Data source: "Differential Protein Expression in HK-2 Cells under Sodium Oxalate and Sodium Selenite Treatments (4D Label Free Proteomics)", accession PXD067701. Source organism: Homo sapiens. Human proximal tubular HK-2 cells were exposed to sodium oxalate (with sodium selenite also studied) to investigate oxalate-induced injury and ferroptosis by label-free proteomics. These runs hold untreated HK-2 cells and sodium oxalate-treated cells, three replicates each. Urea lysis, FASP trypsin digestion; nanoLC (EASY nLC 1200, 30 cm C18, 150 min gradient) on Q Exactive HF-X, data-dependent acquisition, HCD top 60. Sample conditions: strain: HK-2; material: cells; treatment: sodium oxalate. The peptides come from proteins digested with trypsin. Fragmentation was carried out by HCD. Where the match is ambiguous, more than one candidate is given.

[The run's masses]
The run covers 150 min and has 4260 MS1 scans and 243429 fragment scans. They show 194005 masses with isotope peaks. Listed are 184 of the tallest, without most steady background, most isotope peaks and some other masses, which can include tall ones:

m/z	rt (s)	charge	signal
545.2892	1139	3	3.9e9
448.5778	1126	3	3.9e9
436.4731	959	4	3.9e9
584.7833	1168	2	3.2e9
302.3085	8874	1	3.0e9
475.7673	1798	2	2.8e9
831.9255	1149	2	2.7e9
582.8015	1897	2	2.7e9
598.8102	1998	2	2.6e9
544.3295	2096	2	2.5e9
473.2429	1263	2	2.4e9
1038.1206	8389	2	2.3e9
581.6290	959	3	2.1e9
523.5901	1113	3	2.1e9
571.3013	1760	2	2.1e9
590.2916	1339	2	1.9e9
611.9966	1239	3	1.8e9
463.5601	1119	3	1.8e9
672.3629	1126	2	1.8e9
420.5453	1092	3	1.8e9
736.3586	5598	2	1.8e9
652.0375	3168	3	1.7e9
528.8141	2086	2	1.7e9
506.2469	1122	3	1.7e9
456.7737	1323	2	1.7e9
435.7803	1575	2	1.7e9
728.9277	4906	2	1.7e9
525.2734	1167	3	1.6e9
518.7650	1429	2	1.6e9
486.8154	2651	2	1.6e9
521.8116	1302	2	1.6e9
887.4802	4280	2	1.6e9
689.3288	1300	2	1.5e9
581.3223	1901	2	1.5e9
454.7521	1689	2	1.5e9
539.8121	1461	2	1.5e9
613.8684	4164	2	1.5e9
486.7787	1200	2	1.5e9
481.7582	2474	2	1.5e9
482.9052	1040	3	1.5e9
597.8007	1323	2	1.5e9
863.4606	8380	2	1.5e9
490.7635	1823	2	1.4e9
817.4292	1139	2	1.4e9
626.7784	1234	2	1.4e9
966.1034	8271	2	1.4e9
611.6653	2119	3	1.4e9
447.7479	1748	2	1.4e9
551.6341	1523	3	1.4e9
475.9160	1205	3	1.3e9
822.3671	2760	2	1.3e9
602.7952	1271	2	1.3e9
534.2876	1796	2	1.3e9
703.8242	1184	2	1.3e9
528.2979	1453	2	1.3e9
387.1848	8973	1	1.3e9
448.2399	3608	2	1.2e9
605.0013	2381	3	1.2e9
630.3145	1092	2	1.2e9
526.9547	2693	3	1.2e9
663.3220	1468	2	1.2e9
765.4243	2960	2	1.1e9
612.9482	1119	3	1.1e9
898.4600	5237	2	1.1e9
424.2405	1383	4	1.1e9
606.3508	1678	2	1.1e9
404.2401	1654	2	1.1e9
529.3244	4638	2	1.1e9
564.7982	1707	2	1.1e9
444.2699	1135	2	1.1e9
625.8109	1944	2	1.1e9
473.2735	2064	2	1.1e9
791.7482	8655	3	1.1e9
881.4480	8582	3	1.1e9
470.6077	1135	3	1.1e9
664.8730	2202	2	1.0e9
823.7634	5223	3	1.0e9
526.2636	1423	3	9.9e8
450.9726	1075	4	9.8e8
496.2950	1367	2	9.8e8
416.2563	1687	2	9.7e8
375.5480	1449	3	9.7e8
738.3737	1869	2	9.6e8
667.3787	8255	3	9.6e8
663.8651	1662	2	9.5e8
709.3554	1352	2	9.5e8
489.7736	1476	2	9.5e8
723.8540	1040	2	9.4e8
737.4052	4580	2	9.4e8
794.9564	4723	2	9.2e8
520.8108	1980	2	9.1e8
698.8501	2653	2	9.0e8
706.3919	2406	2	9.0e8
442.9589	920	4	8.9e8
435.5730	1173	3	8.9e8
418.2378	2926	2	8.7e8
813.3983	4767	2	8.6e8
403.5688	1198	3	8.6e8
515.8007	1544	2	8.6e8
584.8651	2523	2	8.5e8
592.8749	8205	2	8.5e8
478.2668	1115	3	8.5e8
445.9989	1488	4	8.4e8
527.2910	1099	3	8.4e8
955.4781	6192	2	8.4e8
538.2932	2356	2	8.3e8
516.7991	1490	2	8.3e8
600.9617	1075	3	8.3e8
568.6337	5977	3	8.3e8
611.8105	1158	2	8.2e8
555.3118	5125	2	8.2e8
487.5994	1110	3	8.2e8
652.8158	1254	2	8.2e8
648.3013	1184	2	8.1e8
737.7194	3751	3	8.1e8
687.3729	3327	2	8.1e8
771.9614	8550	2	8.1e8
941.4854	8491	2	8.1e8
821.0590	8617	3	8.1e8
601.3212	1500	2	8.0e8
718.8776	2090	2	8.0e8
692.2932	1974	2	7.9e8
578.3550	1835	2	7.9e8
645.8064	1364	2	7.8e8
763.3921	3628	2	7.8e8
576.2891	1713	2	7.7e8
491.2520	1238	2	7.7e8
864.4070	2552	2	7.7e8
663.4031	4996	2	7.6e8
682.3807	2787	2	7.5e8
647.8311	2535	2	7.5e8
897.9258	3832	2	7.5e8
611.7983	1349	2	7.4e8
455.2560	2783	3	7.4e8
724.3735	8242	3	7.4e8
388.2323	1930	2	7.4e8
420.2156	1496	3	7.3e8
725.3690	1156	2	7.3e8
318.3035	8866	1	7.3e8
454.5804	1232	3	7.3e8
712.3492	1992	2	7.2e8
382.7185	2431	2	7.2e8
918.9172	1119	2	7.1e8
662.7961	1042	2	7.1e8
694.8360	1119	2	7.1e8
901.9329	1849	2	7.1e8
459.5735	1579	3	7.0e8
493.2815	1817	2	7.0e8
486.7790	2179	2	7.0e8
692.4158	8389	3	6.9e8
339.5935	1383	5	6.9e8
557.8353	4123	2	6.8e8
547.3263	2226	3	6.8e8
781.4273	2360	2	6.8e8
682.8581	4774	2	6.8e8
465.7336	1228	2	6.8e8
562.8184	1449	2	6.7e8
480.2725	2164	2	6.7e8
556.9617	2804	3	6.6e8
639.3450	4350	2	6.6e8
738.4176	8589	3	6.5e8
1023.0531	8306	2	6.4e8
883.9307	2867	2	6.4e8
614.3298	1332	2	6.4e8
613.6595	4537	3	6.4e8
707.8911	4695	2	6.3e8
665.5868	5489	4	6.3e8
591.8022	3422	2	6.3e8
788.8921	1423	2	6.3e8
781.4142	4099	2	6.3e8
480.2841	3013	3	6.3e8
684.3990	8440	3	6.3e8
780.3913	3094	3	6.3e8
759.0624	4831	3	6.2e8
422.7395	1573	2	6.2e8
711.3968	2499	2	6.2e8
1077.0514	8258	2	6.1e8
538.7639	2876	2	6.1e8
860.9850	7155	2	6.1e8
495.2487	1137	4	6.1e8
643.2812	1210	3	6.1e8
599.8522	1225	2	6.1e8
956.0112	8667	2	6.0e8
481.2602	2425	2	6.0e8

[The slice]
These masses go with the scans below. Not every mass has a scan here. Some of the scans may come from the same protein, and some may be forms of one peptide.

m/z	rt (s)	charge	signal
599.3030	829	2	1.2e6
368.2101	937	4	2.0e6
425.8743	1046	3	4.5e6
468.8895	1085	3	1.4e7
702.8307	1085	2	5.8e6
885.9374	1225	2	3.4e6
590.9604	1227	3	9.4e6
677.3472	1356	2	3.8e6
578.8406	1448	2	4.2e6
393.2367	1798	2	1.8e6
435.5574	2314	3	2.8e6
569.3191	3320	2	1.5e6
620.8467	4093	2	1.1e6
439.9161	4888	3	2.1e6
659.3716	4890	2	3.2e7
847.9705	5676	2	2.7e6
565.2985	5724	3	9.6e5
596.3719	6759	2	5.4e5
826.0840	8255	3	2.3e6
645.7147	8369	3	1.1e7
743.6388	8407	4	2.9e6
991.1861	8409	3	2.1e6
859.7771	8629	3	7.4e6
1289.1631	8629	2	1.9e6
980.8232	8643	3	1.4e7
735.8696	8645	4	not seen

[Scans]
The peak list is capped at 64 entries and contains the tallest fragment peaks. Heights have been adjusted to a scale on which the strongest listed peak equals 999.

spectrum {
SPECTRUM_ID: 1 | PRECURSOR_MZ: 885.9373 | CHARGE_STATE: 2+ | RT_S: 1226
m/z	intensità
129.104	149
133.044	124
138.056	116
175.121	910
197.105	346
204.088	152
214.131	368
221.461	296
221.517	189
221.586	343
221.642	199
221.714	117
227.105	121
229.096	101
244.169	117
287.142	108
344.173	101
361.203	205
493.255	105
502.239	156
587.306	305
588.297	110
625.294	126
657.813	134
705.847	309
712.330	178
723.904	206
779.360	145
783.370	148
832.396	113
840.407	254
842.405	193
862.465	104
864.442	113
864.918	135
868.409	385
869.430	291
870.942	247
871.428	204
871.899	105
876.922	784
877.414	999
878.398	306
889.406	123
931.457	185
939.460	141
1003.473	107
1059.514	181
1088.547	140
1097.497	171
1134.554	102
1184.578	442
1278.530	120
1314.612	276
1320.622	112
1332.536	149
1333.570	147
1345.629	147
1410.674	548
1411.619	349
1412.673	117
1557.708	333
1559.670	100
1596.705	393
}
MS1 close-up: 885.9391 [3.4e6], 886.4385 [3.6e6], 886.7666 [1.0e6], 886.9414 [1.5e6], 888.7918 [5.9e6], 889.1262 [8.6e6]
Interpreted peaks: y1 +R = 175.121 | y5 = 625.294 | y6 +S = 712.330 | y8 +VQ = 939.460 | y13 = 1410.674 | y14 +F = 1557.708 | y14++ = 779.360 | b2 +GR = 214.131 | b3 +F = 361.203 | b8 = 832.396 | b9 +V = 931.457 | b10 +Q = 1059.514 | b13 +SSS = 1320.622 | b15 +FE = 1596.705 | b2-NH3 = 197.105 | b3-NH3 = 344.173 | parent-H2O++ = 876.922 | parent-NH3++ = 877.414 | int(PE) = 227.105
Proposed peptide: GRFPESSAVQSSSFER (near certain, 99%)
Source protein: SAFB-like transcription modulator (SLTM, Q9NWH9)

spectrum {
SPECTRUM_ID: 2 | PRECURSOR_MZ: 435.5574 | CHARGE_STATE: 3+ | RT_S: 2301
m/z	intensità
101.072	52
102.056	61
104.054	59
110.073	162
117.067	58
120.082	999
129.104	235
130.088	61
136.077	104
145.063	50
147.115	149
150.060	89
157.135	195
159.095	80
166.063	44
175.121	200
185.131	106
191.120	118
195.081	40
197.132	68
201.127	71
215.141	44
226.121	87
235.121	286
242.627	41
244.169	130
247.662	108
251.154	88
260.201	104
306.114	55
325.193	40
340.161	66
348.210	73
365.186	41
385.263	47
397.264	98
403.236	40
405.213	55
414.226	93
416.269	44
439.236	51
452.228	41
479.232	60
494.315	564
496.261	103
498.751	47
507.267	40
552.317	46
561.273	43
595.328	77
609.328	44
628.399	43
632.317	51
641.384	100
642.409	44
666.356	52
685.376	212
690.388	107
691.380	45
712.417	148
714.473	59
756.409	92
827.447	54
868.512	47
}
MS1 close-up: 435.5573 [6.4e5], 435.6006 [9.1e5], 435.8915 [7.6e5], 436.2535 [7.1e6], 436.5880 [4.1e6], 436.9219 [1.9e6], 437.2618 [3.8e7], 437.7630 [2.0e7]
Interpreted peaks: y1 +R = 175.121 | y3 +ID = 403.236 | y6 +SSL = 690.388 | y7 +H = 827.447 | y7++ = 414.226 | y8++ +W = 507.267 | b2 +SG = 145.063 | y8-NH3++ = 498.751 | a2 = 117.067 | H immonium = 110.073 | F immonium = 120.082 | W immonium = 159.095
Proposed peptide: SGFWHSSLIDR (likely, 80%)
Source protein: Torsin-1A (TOR1A, O14656), if the peptide is right

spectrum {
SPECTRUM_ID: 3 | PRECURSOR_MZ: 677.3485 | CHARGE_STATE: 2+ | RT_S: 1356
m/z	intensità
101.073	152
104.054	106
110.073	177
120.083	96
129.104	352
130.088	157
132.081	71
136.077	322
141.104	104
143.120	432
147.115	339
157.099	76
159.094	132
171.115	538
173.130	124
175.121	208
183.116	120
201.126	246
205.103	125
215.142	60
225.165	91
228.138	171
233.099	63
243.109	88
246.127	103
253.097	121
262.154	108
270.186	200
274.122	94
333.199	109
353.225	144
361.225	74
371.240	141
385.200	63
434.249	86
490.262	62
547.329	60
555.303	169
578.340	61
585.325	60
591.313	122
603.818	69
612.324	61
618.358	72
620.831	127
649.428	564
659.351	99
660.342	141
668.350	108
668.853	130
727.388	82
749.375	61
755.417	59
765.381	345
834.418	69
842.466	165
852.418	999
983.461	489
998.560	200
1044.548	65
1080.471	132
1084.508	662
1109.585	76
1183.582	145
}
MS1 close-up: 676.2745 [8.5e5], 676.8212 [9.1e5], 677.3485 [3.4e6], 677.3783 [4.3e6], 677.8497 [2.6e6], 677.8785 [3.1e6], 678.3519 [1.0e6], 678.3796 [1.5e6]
Interpreted peaks: y1 +R = 175.121 | y2 +S = 262.154 | y3 +V = 361.225 | y4 +E = 490.262 | y5 +T = 591.313 | y7 +SS = 765.381 | y8 +S = 852.418 | y9 +M = 983.461 | y10 +T = 1084.508 | y11 +V = 1183.582 | b2 +GI = 171.115 | b3 +V = 270.186 | b4 +T = 371.240 | y6-H2O = 660.342 | y8-H2O = 834.418 | b4-H2O = 353.225 | a2 = 143.120 | parent-H2O++ = 668.350 | int(VT-CO) = 173.130 | int(VT-H2O) = 183.116 | int(VT) = 201.126 | int(TM-CO) = 205.103 | int(TM) = 233.099 | M immonium = 104.054 | parent-H2O++ iso1 = 668.853
Proposed peptide: GIVTMSSSTEVSR (near certain, 99%)
Source protein: SAFB-like transcription modulator (SLTM, Q9NWH9)

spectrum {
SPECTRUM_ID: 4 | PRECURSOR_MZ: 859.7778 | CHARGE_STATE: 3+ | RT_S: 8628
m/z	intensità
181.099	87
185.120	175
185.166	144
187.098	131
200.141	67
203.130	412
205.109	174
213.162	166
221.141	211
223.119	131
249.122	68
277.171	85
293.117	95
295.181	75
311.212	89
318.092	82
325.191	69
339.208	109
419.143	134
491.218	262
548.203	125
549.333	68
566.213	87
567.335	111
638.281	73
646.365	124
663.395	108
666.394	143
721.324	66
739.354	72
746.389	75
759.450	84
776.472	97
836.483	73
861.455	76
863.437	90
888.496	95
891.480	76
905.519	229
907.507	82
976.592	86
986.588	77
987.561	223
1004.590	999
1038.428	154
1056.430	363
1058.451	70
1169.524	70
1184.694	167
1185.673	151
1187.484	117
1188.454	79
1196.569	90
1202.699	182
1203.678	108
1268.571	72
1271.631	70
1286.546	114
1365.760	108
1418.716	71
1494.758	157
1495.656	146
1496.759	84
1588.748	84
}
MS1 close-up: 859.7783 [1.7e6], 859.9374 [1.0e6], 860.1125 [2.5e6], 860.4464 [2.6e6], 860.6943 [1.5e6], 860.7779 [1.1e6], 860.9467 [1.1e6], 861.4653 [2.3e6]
Interpreted peaks: b4 = 339.208 | b6 +PL = 549.333 | b7 +N = 663.395 | b8 +L = 776.472 | b9 +E = 905.519 | b10 +V = 1004.590 | b12 +PT = 1202.699 | b13 +Y = 1365.760 | b7-NH3 = 646.365 | b8-NH3 = 759.450 | b9-NH3 = 888.496 | b10-H2O = 986.588 | b10-NH3 = 987.561 | b12-H2O = 1184.694 | b12-NH3 = 1185.673 | a4 = 311.212 | a10 = 976.592 | int(PLN) = 325.191 | int(TSDD) = 419.143 | int(PTYE) = 491.218 | int(PLNLEV) = 666.394
Proposed peptide: LGPAPLNLEVPTYEFTSDDMVIVG (very likely, 90%)
Source protein: Cytochrome b-c1 complex subunit Rieske, mitochondrial (UQCRFS1, P47985)

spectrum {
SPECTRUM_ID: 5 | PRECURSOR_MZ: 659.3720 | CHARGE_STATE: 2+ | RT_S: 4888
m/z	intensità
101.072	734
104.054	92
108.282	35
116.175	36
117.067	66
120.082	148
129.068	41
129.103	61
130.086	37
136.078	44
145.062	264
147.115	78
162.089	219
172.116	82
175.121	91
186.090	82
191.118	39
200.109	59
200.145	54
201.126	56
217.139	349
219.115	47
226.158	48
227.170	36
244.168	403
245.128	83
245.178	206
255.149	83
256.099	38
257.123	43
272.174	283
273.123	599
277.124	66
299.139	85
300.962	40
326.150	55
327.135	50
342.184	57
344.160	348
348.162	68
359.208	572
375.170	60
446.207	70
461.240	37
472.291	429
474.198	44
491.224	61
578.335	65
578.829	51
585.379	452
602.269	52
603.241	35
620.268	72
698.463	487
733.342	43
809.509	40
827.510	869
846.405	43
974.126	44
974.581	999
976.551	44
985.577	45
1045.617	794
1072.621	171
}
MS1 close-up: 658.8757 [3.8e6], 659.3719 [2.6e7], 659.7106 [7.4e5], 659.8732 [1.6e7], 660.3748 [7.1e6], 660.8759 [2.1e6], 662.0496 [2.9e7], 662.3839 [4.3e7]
Interpreted peaks: y1 +R = 175.121 | y2 +P = 272.174 | y3 +S = 359.208 | y4 +L = 472.291 | y5 +I = 585.379 | y6 +L = 698.463 | y7 +E = 827.510 | y8 +F = 974.581 | y9 +A = 1045.617 | b2 +SG = 145.062 | b3 +Q = 273.123 | b4 +A = 344.160 | b5 +F = 491.224 | b6 +E = 620.268 | y2-NH3 = 255.149 | y3-NH3 = 342.184 | y7-H2O = 809.509 | y10-H2O++ = 578.335 | y10-NH3++ = 578.829 | b3-NH3 = 256.099 | b4-H2O = 326.150 | b4-NH3 = 327.135 | b5-NH3 = 474.198 | b6-H2O = 602.269 | b6-NH3 = 603.241 | a2 = 117.067 | a3 = 245.128 | int(GQ) = 186.090 | int(AF-CO) = 191.118 | int(LS) = 201.126 | int(AF) = 219.115 | int(AFEL) = 461.240 | Q immonium = 101.072 | F immonium = 120.082
Proposed peptide: SGQAFELILSPR (near certain, 99%)
Source protein: Stathmin (STMN1, P16949)

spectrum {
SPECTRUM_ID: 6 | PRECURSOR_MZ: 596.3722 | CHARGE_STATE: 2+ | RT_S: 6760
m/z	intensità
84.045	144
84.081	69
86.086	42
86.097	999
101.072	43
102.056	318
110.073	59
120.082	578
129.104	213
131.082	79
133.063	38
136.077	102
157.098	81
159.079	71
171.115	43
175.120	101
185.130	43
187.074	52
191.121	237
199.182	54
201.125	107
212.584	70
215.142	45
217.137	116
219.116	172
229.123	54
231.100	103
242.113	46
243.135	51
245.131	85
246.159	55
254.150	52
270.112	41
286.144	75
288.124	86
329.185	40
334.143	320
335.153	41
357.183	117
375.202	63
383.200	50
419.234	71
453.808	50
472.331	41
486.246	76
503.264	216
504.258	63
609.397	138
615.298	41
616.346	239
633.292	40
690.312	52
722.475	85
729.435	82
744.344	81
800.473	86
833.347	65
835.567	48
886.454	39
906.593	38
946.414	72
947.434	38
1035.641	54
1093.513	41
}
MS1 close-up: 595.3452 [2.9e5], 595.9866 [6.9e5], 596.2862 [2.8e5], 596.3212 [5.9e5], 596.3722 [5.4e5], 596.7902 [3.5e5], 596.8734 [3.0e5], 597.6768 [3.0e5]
Interpreted peaks: y1 +R = 175.120 | y4 +AIL = 472.331 | y5 +H = 609.397 | y6 +I = 722.475 | y7 +L = 835.567 | y8 +A = 906.593 | y8++ = 453.808 | y9 +E = 1035.641 | b2 +GV = 157.098 | b3 +E = 286.144 | b4 +A = 357.183 | a2 = 129.104 | a4 = 329.185 | E-H2O immonium = 84.045 | L/I immonium = 86.097 | E immonium = 102.056 | H immonium = 110.073
Proposed peptide: GVEALIHAILR (very likely, 85%)
Source protein: Junction plakoglobin (JUP, P14923)

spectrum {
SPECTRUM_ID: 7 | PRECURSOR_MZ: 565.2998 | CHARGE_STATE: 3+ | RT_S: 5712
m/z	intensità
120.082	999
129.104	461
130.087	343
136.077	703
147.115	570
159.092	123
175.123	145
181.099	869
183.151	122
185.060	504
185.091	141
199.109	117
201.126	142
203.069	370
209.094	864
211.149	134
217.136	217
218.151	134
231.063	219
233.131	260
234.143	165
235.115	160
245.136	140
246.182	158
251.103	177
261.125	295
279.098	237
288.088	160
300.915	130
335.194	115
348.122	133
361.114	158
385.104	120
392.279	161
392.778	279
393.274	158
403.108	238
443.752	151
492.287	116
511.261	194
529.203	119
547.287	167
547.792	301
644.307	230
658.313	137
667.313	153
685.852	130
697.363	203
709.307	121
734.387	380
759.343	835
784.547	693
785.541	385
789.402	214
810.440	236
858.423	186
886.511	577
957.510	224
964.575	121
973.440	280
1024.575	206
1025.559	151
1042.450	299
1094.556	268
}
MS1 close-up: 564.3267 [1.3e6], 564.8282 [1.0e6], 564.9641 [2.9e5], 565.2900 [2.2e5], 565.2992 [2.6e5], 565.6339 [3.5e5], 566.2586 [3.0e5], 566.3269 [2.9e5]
Interpreted peaks: y1 +K = 147.115 | y2 +S = 234.143 | y3 +T = 335.194 | y6 +NTF = 697.363 | y7 +L = 810.440 | y8 +F = 957.510 | y9 +H = 1094.556 | y9++ = 547.792 | y11++ +YI = 685.852 | y12++ +P = 734.387 | y1-H2O = 129.104 | y1-NH3 = 130.087 | y3-H2O++ = 159.092 | b2-H2O = 209.094 | b9-H2O++ = 547.287 | a2 = 199.109 | F immonium = 120.082 | Y immonium = 136.077
Proposed peptide: EPPYIHFLNTFTSK (near certain, 99%)
Source protein: Coronin-1B (CORO1B, Q9BR76)

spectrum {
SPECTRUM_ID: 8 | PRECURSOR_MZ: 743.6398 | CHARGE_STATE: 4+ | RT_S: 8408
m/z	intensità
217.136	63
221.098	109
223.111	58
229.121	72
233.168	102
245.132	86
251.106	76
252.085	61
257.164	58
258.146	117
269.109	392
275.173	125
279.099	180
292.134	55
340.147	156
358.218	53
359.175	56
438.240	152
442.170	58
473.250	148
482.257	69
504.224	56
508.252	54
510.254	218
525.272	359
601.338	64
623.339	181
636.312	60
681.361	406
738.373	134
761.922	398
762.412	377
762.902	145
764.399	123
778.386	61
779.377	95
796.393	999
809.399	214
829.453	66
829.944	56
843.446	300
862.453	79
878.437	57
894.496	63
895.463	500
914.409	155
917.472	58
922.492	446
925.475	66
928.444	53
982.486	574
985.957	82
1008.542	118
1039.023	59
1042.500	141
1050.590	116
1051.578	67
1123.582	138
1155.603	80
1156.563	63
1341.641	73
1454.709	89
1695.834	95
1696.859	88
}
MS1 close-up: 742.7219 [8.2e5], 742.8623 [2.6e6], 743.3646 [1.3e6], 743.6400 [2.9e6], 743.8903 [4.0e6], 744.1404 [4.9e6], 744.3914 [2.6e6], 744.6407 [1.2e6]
Interpreted peaks: y2 +QK = 275.173 | y3 +Y = 438.240 | y4 +S = 525.272 | y6 +GV = 681.361 | y7 +D = 796.393 | y8 +V = 895.463 | y9 +L = 1008.542 | y10 +D = 1123.582 | b2 +MH = 269.109 | b3 +A = 340.147 | b5 +GL = 510.254 | b6 +I = 623.339 | b7 +D = 738.373 | b8 +A = 809.399 | b9 +I = 922.492 | b10 +K = 1050.590 | b14++ = 761.922 | b15++ +Y = 843.446 | b17++ +YD = 982.486 | b18++ +L = 1039.023 | b20+++ +VD = 764.399 | y2-H2O = 257.164 | y2-NH3 = 258.146 | y4-NH3 = 508.252 | y7-H2O = 778.386 | y7-NH3 = 779.377 | y8-NH3 = 878.437 | a5 = 482.257 | a9 = 894.496 | int(PF-CO) = 217.136 | int(SY-CO) = 223.111 | int(ID) = 229.121 | int(PF) = 245.132 | int(SY) = 251.106 | int(DY) = 279.099 | int(YQ) = 292.134 | int(PFL) = 358.218 | int(PFLDY) = 636.312
Proposed peptide: MHAGLIDAIKPFLDYYDLVDGVSYQK (near certain, 99%)
Source protein: Torsin-1A (TOR1A, O14656)

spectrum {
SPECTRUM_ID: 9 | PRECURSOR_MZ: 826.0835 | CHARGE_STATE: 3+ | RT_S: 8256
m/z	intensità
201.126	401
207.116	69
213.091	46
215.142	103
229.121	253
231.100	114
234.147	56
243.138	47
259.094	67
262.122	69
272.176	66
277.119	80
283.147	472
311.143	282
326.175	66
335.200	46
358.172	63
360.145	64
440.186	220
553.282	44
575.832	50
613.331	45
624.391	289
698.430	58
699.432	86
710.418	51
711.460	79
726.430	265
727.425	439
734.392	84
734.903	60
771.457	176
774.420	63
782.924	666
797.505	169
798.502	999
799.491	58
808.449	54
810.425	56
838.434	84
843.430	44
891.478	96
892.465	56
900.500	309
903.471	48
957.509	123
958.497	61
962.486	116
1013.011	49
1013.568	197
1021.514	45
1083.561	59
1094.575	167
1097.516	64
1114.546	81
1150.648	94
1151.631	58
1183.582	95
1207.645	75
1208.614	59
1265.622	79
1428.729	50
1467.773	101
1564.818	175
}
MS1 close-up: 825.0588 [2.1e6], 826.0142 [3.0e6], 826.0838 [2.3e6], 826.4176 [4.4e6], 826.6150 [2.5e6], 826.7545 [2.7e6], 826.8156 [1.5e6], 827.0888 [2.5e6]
Relative to scan 7, this peptide measures about 782.35 Da heavier. Recurring here: that scan's y2, y3, y7, y8, y9 and y12++.
Interpreted peaks: y2 +SK = 234.147 | y3 +T = 335.200 | y7 = 810.425 | y8 +F = 957.509 | y9 +H = 1094.575 | y10 +I = 1207.645 | y12 +PY = 1467.773 | y12++ = 734.392 | y13 +P = 1564.818 | y13++ = 782.924 | y16++ +TEE = 962.486 | y18++ +EI = 1083.561 | b2 +YF = 311.143 | b3 +E = 440.186 | y14-H2O++ = 838.434 | a2 = 283.147 | int(TEE) = 360.145
Proposed peptide: YFEITEEPPYIHFLNTFTSK (near certain, 99%)
Source protein: Coronin-1B (CORO1B, Q9BR76)

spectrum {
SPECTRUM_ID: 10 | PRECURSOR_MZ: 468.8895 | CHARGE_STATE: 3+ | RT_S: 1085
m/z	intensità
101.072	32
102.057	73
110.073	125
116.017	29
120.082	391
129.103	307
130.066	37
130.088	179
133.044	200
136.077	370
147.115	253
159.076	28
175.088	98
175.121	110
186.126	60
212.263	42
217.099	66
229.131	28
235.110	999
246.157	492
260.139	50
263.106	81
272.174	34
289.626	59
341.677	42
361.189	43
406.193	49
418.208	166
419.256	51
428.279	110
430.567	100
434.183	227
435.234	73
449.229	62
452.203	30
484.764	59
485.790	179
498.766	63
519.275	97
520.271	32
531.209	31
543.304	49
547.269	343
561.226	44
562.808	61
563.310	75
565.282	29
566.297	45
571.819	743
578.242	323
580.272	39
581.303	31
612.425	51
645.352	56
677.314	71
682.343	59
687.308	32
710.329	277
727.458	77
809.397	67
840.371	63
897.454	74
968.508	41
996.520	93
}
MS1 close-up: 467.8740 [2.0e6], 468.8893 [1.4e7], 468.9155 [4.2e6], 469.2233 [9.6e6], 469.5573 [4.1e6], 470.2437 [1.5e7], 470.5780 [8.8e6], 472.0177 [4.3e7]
Interpreted peaks: y1 +R = 175.121 | y2 +A = 246.157 | y3 +D = 361.189 | y4 +G = 418.208 | y5 +C[Carbamidomethyl] = 578.242 | y5++ = 289.626 | y6 +V = 677.314 | y7 +Y = 840.371 | b5 = 452.203 | b6 +I = 565.282 | y2-NH3 = 229.131 | y5-NH3 = 561.226 | b5-H2O = 434.183 | b6-H2O = 547.269 | b7-H2O = 710.329 | b8-H2O = 809.397 | a1 = 102.057 | a2 = 159.076 | H immonium = 110.073 | C(cam) immonium = 133.044 | Y immonium = 136.077
Proposed peptide: EGGAHIYVC[Carbamidomethyl]GDAR (near certain, 99%)
Source protein: NADPH--cytochrome P450 reductase (POR, P16435)

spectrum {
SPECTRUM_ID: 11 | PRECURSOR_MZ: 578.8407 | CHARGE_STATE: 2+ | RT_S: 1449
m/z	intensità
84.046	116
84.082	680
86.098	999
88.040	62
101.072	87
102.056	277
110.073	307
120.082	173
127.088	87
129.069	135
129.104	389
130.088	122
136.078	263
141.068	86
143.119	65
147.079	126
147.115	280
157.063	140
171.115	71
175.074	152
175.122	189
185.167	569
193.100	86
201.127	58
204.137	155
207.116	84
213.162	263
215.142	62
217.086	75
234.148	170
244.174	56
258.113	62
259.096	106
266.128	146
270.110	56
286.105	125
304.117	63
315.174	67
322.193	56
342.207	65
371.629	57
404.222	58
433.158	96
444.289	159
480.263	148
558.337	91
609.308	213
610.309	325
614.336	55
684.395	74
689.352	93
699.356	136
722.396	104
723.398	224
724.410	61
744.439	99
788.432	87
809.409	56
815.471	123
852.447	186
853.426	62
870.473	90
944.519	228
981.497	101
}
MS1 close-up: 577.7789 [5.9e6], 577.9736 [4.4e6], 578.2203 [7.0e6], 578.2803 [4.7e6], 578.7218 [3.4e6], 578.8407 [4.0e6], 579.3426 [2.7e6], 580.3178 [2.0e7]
Interpreted peaks: y1 +K = 147.115 | y2 +S = 234.148 | y4 +PI = 444.289 | y5 +N = 558.337 | y7 +SV = 744.439 | y8 +A = 815.471 | y9 +E = 944.519 | b2 +IV = 213.162 | b3 +E = 342.207 | y1-H2O = 129.104 | y1-NH3 = 130.088 | a2 = 185.167 | E-H2O immonium = 84.046 | K-NH3 immonium = 84.082 | L/I immonium = 86.098 | E immonium = 102.056
Proposed peptide: IVEASVNPISK (near certain, 99%)
Source protein: Erbin (ERBIN, Q96RT1)

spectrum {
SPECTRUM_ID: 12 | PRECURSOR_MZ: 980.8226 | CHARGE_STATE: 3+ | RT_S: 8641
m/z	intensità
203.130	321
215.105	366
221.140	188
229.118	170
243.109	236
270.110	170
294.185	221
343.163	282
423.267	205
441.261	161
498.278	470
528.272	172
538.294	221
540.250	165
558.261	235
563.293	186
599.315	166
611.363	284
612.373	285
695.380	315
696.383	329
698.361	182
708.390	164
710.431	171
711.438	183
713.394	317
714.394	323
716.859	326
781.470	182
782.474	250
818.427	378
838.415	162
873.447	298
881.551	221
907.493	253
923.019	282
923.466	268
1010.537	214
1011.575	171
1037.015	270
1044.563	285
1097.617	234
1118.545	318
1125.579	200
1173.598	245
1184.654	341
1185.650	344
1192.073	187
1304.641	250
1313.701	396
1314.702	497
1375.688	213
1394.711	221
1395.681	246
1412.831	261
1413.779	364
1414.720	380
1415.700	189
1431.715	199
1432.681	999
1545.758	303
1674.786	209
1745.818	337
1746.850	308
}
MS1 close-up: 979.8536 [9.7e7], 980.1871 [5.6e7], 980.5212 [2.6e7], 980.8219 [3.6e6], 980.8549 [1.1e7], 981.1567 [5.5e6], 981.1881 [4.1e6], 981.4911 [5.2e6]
Interpreted peaks: y3 +YIK = 423.267 | y4 +D = 538.294 | y6 +AV = 708.390 | y8 +AQ = 907.493 | y9 +H = 1044.563 | y10 +E = 1173.598 | y11 +M = 1304.641 | y12 +A = 1375.688 | y13 +G = 1432.681 | y13++ = 716.859 | y14 +L = 1545.758 | y15 +E = 1674.786 | y16 +A = 1745.818 | y16++ = 873.447 | y19++ +DIV = 1037.015 | y20++ +Y = 1118.545 | y21++ +F = 1192.073 | b2 +DV = 215.105 | b3 +Q = 343.163 | b5 +NT = 558.261 | y7-H2O = 818.427 | y13-NH3 = 1415.700 | b5-H2O = 540.250
Proposed peptide: DVQNTFYDIVAELGAMEHAQAVDYIK (near certain, 99%)
Source protein: NADPH--cytochrome P450 reductase (POR, P16435)

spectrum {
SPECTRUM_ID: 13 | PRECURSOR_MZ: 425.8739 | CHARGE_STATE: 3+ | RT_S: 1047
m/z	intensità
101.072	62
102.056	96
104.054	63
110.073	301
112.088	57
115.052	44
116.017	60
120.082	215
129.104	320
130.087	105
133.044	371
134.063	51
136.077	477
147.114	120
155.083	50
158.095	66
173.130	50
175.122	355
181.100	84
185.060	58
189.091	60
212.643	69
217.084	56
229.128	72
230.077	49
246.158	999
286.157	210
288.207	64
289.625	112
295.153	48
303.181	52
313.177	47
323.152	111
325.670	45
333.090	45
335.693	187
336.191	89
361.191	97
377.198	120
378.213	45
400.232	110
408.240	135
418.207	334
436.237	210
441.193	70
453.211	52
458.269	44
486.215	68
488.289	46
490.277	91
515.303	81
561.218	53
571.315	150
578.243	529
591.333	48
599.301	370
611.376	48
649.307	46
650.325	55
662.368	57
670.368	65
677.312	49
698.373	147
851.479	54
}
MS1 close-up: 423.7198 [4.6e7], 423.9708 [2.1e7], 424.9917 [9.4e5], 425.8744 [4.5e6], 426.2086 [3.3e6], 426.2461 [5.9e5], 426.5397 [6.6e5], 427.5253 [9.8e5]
Relative to scan 10, this peptide measures about 129.05 Da lighter. The peaks in common include that scan's y1, y2, y3, y4, y5, y5++ and y6. Shifted by that mass: scan 10's b5 to 323.152 (b4 here), b6 to 436.237 (b5 here).
Interpreted peaks: y1 +R = 175.122 | y2 +A = 246.158 | y3 +D = 361.191 | y3++ = 181.100 | y4 +G = 418.207 | y5 +C[Carbamidomethyl] = 578.243 | y5++ = 289.625 | y6 +V = 677.312 | b2 +GG = 115.052 | b4 +AH = 323.152 | b5 +I = 436.237 | b6 +Y = 599.301 | b7 +V = 698.373 | y5-NH3 = 561.218 | a3 = 158.095 | a4 = 295.153 | a5 = 408.240 | int(C[Carbamidomethyl]GD) = 333.090 | H immonium = 110.073 | R-NH3 immonium = 112.088 | C(cam) immonium = 133.044 | Y immonium = 136.077
Proposed peptide: GGAHIYVC[Carbamidomethyl]GDAR (near certain, 99%)
Source protein: NADPH--cytochrome P450 reductase (POR, P16435)

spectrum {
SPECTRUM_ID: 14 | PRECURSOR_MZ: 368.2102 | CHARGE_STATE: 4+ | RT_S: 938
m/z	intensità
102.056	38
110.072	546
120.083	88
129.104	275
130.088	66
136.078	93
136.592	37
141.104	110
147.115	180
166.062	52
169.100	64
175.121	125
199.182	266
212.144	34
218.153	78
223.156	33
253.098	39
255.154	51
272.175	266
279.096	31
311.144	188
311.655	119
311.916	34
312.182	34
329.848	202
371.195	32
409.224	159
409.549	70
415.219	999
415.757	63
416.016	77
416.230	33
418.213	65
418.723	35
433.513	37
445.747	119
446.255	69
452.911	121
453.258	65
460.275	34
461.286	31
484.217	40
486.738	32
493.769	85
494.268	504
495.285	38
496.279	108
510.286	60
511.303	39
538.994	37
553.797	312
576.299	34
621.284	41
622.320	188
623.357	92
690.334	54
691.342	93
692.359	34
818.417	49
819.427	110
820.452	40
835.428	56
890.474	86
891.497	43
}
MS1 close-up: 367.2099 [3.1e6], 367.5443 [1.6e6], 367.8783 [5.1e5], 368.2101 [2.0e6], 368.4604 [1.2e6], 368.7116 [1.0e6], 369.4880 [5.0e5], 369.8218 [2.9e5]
Interpreted peaks: y1 +R = 175.121 | y2 +P = 272.175 | y2++ = 136.592 | y3 +H = 409.224 | y4 +T = 510.286 | y5 +I = 623.357 | y5++ = 312.182 | y7 +PD = 835.428 | y8++ +R = 496.279 | y9++ +D = 553.797 | y10++ +H = 622.320 | y10+++ = 415.219 | y11+++ +I = 452.911 | y7-NH3 = 818.417 | a2 = 199.182 | int(DRPD) = 484.217 | H immonium = 110.072
Proposed peptide: IIHDRPDITHPR (near certain, 99%)
Source protein: SAFB-like transcription modulator (SLTM, Q9NWH9)

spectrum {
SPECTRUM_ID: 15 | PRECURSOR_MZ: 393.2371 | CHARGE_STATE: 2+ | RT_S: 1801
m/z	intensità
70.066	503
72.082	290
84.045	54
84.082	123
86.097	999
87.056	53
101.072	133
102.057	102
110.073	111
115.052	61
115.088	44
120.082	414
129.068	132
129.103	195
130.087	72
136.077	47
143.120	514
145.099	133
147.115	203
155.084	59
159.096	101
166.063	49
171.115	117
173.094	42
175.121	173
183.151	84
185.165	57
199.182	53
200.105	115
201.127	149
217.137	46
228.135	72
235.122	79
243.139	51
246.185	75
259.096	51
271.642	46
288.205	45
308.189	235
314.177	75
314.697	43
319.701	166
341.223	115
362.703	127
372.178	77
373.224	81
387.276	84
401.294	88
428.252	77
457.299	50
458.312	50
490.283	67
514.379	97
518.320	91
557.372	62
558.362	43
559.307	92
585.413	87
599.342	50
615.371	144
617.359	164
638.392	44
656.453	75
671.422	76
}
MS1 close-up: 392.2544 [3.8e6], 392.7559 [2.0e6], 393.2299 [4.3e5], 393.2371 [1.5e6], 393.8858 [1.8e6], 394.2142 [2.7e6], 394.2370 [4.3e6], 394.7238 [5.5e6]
Interpreted peaks: y1 +K = 147.115 | y3 +PP = 341.223 | y4 +S = 428.252 | y6 +PL = 638.392 | y6++ = 319.701 | y1-H2O = 129.103 | y1-NH3 = 130.087 | a2 = 217.137 | P immonium = 70.066 | K-NH3 immonium = 84.082 | L/I immonium = 86.097 | F immonium = 120.082
Proposed peptide: FPLSPPK (long shot, 35%)
Source protein: Stathmin (STMN1, P16949), if the peptide is right

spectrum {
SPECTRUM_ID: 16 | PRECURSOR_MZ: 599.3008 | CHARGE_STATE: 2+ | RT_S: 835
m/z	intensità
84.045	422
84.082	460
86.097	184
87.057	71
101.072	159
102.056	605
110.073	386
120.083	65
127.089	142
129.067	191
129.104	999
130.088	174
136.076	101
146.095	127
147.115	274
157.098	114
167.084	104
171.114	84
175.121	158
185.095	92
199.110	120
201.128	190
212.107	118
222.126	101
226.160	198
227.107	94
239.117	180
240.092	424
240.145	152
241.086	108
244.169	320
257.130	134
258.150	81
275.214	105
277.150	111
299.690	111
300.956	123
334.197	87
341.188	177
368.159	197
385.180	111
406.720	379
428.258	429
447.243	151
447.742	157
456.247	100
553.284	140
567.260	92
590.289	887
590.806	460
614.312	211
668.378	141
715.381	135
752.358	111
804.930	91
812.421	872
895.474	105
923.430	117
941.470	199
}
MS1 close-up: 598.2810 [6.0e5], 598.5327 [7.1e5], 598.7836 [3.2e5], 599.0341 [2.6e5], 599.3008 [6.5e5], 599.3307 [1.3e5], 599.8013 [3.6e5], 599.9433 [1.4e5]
Interpreted peaks: y1 +K = 147.115 | y2 +P = 244.169 | y4 +PS = 428.258 | y6 +GE = 614.312 | y7 +T = 715.381 | y8 +P = 812.421 | y8++ = 406.720 | y9 +E = 941.470 | b2 +QQ = 257.130 | y1-H2O = 129.104 | y1-NH3 = 130.088 | y2-H2O = 226.160 | b2-H2O = 239.117 | b3-H2O = 368.159 | a1 = 101.072 | parent-H2O++ = 590.289 | E-H2O immonium = 84.045 | K-NH3 immonium = 84.082 | E immonium = 102.056
Proposed peptide: QQEPTGEPSPK (near certain, 99%)
Source protein: High mobility group protein HMGI-C (HMGA2, P52926)

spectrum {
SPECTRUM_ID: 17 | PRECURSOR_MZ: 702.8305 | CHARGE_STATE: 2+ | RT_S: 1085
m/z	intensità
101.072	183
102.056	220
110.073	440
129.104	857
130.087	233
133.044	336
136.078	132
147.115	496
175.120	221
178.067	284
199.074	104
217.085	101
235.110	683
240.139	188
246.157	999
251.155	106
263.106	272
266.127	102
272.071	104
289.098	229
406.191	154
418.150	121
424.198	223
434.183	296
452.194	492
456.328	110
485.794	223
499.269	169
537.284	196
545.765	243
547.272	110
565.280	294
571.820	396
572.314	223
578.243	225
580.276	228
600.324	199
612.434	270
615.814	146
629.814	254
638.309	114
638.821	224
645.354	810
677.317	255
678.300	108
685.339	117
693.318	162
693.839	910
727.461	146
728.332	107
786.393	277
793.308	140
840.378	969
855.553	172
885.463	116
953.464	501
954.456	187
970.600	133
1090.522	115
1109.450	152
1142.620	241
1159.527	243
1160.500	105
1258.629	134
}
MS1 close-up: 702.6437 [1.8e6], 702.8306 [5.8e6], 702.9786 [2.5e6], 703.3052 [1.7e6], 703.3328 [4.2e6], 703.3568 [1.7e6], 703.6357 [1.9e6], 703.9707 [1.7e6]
The same neutral mass as scan 10, at another charge and at about the same time. The peaks in common include that scan's b5, b6, y1, y2, y5, y6 and y7.
Interpreted peaks: y1 +R = 175.120 | y2 +A = 246.157 | y5 +C[Carbamidomethyl]GD = 578.243 | y6 +V = 677.317 | y7 +Y = 840.378 | y8 +I = 953.464 | y9 +H = 1090.522 | y9++ = 545.765 | y12++ +GGA = 638.309 | b5 = 452.194 | b6 +I = 565.280 | b5-H2O = 434.183 | b6-H2O = 547.272 | a1 = 102.056 | a5 = 424.198 | a6 = 537.284 | int(GAH) = 266.127 | H immonium = 110.073 | C(cam) immonium = 133.044 | Y immonium = 136.078
Proposed peptide: EGGAHIYVC[Carbamidomethyl]GDAR (near certain, 99%)
Source protein: NADPH--cytochrome P450 reductase (POR, P16435)

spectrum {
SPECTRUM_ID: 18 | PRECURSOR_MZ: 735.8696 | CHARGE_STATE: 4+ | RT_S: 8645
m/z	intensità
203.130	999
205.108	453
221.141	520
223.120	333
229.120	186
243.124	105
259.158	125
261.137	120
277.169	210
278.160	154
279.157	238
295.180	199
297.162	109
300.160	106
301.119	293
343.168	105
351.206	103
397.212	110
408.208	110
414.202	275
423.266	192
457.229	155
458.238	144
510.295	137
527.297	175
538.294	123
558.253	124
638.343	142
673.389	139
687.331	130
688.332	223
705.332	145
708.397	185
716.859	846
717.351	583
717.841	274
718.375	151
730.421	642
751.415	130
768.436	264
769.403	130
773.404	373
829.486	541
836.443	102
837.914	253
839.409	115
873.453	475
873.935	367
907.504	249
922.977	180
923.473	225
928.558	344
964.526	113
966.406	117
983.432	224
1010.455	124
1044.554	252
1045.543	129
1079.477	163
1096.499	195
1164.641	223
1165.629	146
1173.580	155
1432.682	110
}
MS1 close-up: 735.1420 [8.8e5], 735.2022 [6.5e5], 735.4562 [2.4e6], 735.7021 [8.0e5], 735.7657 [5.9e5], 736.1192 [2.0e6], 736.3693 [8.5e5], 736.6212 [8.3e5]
The same neutral mass as scan 12, in a different charge state and at about the same time. Shared peaks include scan 12's y4, y6, y8, y9, y10, y13, y13++ and y16++.
Interpreted peaks: y3 +YIK = 423.266 | y4 +D = 538.294 | y6 +AV = 708.397 | y7 +Q = 836.443 | y8 +A = 907.504 | y9 +H = 1044.554 | y10 +E = 1173.580 | y12++ +AM = 688.332 | y13 +G = 1432.682 | y13++ = 716.859 | y14++ +L = 773.404 | y15++ +E = 837.914 | y16++ +A = 873.453 | y17++ +V = 922.977 | b3 +DVQ = 343.168 | b5 +NT = 558.253 | b6 +F = 705.332 | b8 +YD = 983.432 | b9 +I = 1096.499 | y4-NH3++ = 261.137 | b8-NH3 = 966.406 | b9-NH3 = 1079.477 | int(QAVD) = 414.202 | y17++ iso1 = 923.473
Proposed peptide: DVQNTFYDIVAELGAMEHAQAVDYIK (near certain, 99%)
Source protein: NADPH--cytochrome P450 reductase (POR, P16435)

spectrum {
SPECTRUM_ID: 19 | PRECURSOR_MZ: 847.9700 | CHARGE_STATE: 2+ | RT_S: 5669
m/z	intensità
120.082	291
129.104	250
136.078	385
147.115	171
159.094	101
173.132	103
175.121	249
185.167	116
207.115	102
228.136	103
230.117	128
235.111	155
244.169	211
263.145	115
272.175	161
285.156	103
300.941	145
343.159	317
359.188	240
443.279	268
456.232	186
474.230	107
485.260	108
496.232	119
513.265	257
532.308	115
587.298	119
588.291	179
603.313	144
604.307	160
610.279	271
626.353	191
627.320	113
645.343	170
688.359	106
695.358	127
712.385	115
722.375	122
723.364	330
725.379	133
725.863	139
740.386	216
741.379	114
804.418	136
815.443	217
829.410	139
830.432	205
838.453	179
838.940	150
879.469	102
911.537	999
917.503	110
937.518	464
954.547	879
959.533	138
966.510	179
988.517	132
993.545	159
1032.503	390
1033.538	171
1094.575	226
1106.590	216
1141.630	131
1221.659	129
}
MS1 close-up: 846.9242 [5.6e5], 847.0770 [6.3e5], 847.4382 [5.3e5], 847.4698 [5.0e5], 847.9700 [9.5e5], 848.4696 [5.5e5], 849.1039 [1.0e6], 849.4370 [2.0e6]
Interpreted peaks: y1 +K = 147.115 | y2 +P = 244.169 | y3 +D = 359.188 | y5 +EV = 587.298 | y7 +PG = 741.379 | b10 = 954.547 | y1-H2O = 129.104 | y7-H2O = 723.364 | y11-NH3 = 1094.575 | b10-NH3 = 937.518 | parent-H2O++ = 838.940
Proposed peptide: KAAELAKGQGPGEVDPK (toss-up, 55%)
Source protein: NADH dehydrogenase [ubiquinone] 1 beta subcomplex subunit 7 (NDUFB7, P17568), if the peptide is right

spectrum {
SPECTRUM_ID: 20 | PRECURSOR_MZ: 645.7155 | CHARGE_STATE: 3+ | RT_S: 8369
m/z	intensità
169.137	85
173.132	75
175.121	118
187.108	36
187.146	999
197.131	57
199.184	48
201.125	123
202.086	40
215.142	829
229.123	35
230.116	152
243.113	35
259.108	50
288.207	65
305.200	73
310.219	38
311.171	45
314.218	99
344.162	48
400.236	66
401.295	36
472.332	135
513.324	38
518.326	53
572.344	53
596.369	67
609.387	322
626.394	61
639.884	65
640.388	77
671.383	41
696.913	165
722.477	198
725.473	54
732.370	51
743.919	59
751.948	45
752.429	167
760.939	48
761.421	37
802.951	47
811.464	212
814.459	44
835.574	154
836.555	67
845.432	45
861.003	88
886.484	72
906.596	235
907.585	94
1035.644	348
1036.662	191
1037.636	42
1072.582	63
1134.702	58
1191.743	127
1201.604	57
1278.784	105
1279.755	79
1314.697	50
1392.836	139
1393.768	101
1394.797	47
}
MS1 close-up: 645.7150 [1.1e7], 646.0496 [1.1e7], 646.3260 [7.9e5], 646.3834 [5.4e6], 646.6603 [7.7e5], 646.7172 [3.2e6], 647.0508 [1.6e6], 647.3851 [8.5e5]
Compared with scan 6, the neutral mass is about 743.39 Da heavier. Shared peaks include that scan's y1, y4, y5, y6, y7, y8 and y9.
Interpreted peaks: y1 +R = 175.121 | y2 +L = 288.207 | y3 +I = 401.295 | y4 +A = 472.332 | y5 +H = 609.387 | y5++ = 305.200 | y6 +I = 722.477 | y7 +L = 835.574 | y8 +A = 906.596 | y9 +E = 1035.644 | y9++ = 518.326 | y10 +V = 1134.702 | y11 +G = 1191.743 | y11++ = 596.369 | y12 +S = 1278.784 | y12++ = 639.884 | y13 +N = 1392.836 | y13++ = 696.913 | y14++ +Q = 760.939 | y15++ +T = 811.464 | y16++ +V = 861.003 | b2 +TL = 215.142 | b3 +V = 314.218 | y14-H2O++ = 751.948 | y14-NH3++ = 752.429 | y15-NH3++ = 802.951 | b2-H2O = 197.131 | a2 = 187.146 | int(VT-CO) = 173.132 | int(VT) = 201.125 | int(NS) = 202.086 | int(VE) = 229.123 | int(TQ) = 230.116 | int(QN) = 243.113 | int(NSG) = 259.108 | int(TQN) = 344.162 | y12++ iso1 = 640.388
Proposed peptide: TLVTQNSGVEALIHAILR (near certain, 99%)
Source protein: Junction plakoglobin (JUP, P14923)

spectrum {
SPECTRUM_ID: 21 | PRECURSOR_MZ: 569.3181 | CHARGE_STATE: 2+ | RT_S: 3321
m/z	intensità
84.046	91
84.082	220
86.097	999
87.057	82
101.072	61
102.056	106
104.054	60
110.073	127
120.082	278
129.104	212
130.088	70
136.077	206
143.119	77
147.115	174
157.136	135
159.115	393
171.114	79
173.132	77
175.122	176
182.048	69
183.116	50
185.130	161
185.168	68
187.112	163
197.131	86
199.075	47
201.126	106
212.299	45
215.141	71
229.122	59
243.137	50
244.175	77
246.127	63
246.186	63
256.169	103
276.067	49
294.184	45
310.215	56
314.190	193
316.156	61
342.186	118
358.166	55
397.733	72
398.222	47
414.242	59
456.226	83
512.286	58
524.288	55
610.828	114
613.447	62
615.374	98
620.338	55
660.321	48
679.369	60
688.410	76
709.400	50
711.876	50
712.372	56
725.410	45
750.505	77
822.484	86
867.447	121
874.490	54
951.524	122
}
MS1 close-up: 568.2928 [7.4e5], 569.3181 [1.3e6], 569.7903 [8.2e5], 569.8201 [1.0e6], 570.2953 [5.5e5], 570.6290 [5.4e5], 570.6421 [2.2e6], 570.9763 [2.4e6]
Interpreted peaks: y1 +K = 147.115 | y2 +F = 294.184 | y6 = 709.400 | y7 +L = 822.484 | y8 +E = 951.524 | b2 +SV = 187.112 | b3 +E = 316.156 | y1-H2O = 129.104 | y1-NH3 = 130.088 | b5-H2O = 512.286 | a2 = 159.115 | E-H2O immonium = 84.046 | K-NH3 immonium = 84.082 | L/I immonium = 86.097 | N immonium = 87.057 | E immonium = 102.056 | F immonium = 120.082
Proposed peptide: SVELTNSLFK (very likely, 85%)
Source protein: Junction plakoglobin (JUP, P14923)

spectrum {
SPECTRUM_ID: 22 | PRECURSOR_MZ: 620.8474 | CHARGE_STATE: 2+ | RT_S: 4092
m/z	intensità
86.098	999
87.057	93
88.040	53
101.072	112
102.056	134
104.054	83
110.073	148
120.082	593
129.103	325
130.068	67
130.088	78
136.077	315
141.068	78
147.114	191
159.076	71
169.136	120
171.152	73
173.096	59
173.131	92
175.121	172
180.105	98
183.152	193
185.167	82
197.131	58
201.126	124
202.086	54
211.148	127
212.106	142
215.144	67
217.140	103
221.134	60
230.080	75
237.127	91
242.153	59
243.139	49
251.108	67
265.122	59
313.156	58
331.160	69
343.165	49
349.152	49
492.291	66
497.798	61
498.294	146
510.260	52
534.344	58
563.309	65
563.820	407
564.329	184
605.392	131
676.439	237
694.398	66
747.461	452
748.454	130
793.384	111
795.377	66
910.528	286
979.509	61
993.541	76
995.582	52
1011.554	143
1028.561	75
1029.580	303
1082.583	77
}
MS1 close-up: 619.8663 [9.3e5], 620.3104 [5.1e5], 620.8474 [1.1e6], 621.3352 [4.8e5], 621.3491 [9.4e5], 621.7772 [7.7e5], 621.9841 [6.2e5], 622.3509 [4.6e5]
Interpreted peaks: y1 +R = 175.121 | y4 +VLF = 534.344 | y7 +AAA = 747.461 | y8 +Y = 910.528 | y9 +T = 1011.554 | y10 +A = 1082.583 | b2 +GT = 159.076 | b4 +AT = 331.160 | y9-H2O = 993.541 | b2-H2O = 141.068 | b3-H2O = 212.106 | b4-H2O = 313.156 | int(AAV) = 242.153 | L/I immonium = 86.098 | F immonium = 120.082 | Y immonium = 136.077
Proposed peptide: GTATYAAAVLFR (near certain, 99%)
Source protein: Junction plakoglobin (JUP, P14923)

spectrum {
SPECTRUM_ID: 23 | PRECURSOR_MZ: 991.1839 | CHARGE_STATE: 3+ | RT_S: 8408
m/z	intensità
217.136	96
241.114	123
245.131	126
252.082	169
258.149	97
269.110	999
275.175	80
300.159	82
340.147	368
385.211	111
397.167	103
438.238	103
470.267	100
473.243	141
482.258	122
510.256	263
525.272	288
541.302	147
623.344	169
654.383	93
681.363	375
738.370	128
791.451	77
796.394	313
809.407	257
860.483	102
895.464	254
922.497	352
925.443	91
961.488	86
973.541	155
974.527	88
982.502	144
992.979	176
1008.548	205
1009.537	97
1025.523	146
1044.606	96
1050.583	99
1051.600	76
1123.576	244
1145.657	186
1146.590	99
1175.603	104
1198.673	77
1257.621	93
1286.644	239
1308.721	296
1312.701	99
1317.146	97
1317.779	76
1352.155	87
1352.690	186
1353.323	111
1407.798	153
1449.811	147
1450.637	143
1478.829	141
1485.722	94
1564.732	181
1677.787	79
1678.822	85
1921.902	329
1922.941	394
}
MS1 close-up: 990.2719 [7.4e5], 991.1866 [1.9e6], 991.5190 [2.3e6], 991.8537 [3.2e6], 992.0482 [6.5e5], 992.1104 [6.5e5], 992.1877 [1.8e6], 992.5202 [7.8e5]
Same neutral mass as scan 8, in a different charge state and at about the same time. Shared peaks include that scan's y2, y3, y4, y6, y7, y8, y9 and y10.
Interpreted peaks: y2 +QK = 275.175 | y3 +Y = 438.238 | y4 +S = 525.272 | y6 +GV = 681.363 | y7 +D = 796.394 | y8 +V = 895.464 | y9 +L = 1008.548 | y10 +D = 1123.576 | y11 +Y = 1286.644 | y13 +DY = 1564.732 | y17++ = 1025.523 | b2 +MH = 269.110 | b3 +A = 340.147 | b4 +G = 397.167 | b5 +L = 510.256 | b6 +I = 623.344 | b7 +D = 738.370 | b8 +A = 809.407 | b9 +I = 922.497 | b10 +K = 1050.583 | b13 +PFL = 1407.798 | b17++ = 982.502 | y2-NH3 = 258.149 | a2 = 241.114 | a5 = 482.258 | int(PF-CO) = 217.136 | int(PF) = 245.131 | int(IDA) = 300.159 | int(LVDG) = 385.211 | int(PFLD) = 473.243
Proposed peptide: MHAGLIDAIKPFLDYYDLVDGVSYQK (near certain, 99%)
Source protein: Torsin-1A (TOR1A, O14656)

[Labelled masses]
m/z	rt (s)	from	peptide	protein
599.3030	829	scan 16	QQEPTGEPSPK	HMGA2
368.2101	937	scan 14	IIHDRPDITHPR	SLTM
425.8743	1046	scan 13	GGAHIYVC[Carbamidomethyl]GDAR	POR
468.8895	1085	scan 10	EGGAHIYVC[Carbamidomethyl]GDAR	POR
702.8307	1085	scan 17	EGGAHIYVC[Carbamidomethyl]GDAR	POR
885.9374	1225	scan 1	GRFPESSAVQSSSFER	SLTM
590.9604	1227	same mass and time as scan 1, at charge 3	GRFPESSAVQSSSFER	SLTM
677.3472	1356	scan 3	GIVTMSSSTEVSR	SLTM
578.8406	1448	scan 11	IVEASVNPISK	ERBIN
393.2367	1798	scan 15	FPLSPPK (only a guess)	STMN1, if the peptide is right
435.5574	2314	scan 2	SGFWHSSLIDR (uncertain)	TOR1A, if the peptide is right
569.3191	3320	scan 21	SVELTNSLFK	JUP
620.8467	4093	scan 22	GTATYAAAVLFR	JUP
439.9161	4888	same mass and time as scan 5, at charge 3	SGQAFELILSPR	STMN1
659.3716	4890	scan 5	SGQAFELILSPR	STMN1
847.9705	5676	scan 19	KAAELAKGQGPGEVDPK (uncertain)	NDUFB7, if the peptide is right
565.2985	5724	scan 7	EPPYIHFLNTFTSK	CORO1B
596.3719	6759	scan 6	GVEALIHAILR	JUP
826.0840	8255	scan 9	YFEITEEPPYIHFLNTFTSK	CORO1B
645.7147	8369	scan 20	TLVTQNSGVEALIHAILR	JUP
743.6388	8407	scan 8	MHAGLIDAIKPFLDYYDLVDGVSYQK	TOR1A
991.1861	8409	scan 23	MHAGLIDAIKPFLDYYDLVDGVSYQK	TOR1A
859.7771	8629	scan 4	LGPAPLNLEVPTYEFTSDDMVIVG	UQCRFS1
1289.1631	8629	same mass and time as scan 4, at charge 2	LGPAPLNLEVPTYEFTSDDMVIVG	UQCRFS1
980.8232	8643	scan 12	DVQNTFYDIVAELGAMEHAQAVDYIK	POR
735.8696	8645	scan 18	DVQNTFYDIVAELGAMEHAQAVDYIK	POR

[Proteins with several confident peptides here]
- Scans 1, 3 and 14: 3 peptides of SAFB-like transcription modulator (SLTM, Q9NWH9). These scans cover residues 428-440, 777-792 and 857-868 of its 1034 residues.
- Scans 6, 20, 21 and 22: 4 peptides of Junction plakoglobin (JUP, P14923). These scans cover residues 427-444, 640-651 and 665-674 of its 745 residues.
- Scans 7 and 9: 2 peptides of Coronin-1B (CORO1B, Q9BR76). These scans cover residues 294-313 of its 489 residues.
- Scans 10, 12, 13, 17 and 18: 3 peptides of NADPH--cytochrome P450 reductase (POR, P16435). These scans cover residues 621-633 and 638-663 of its 677 residues.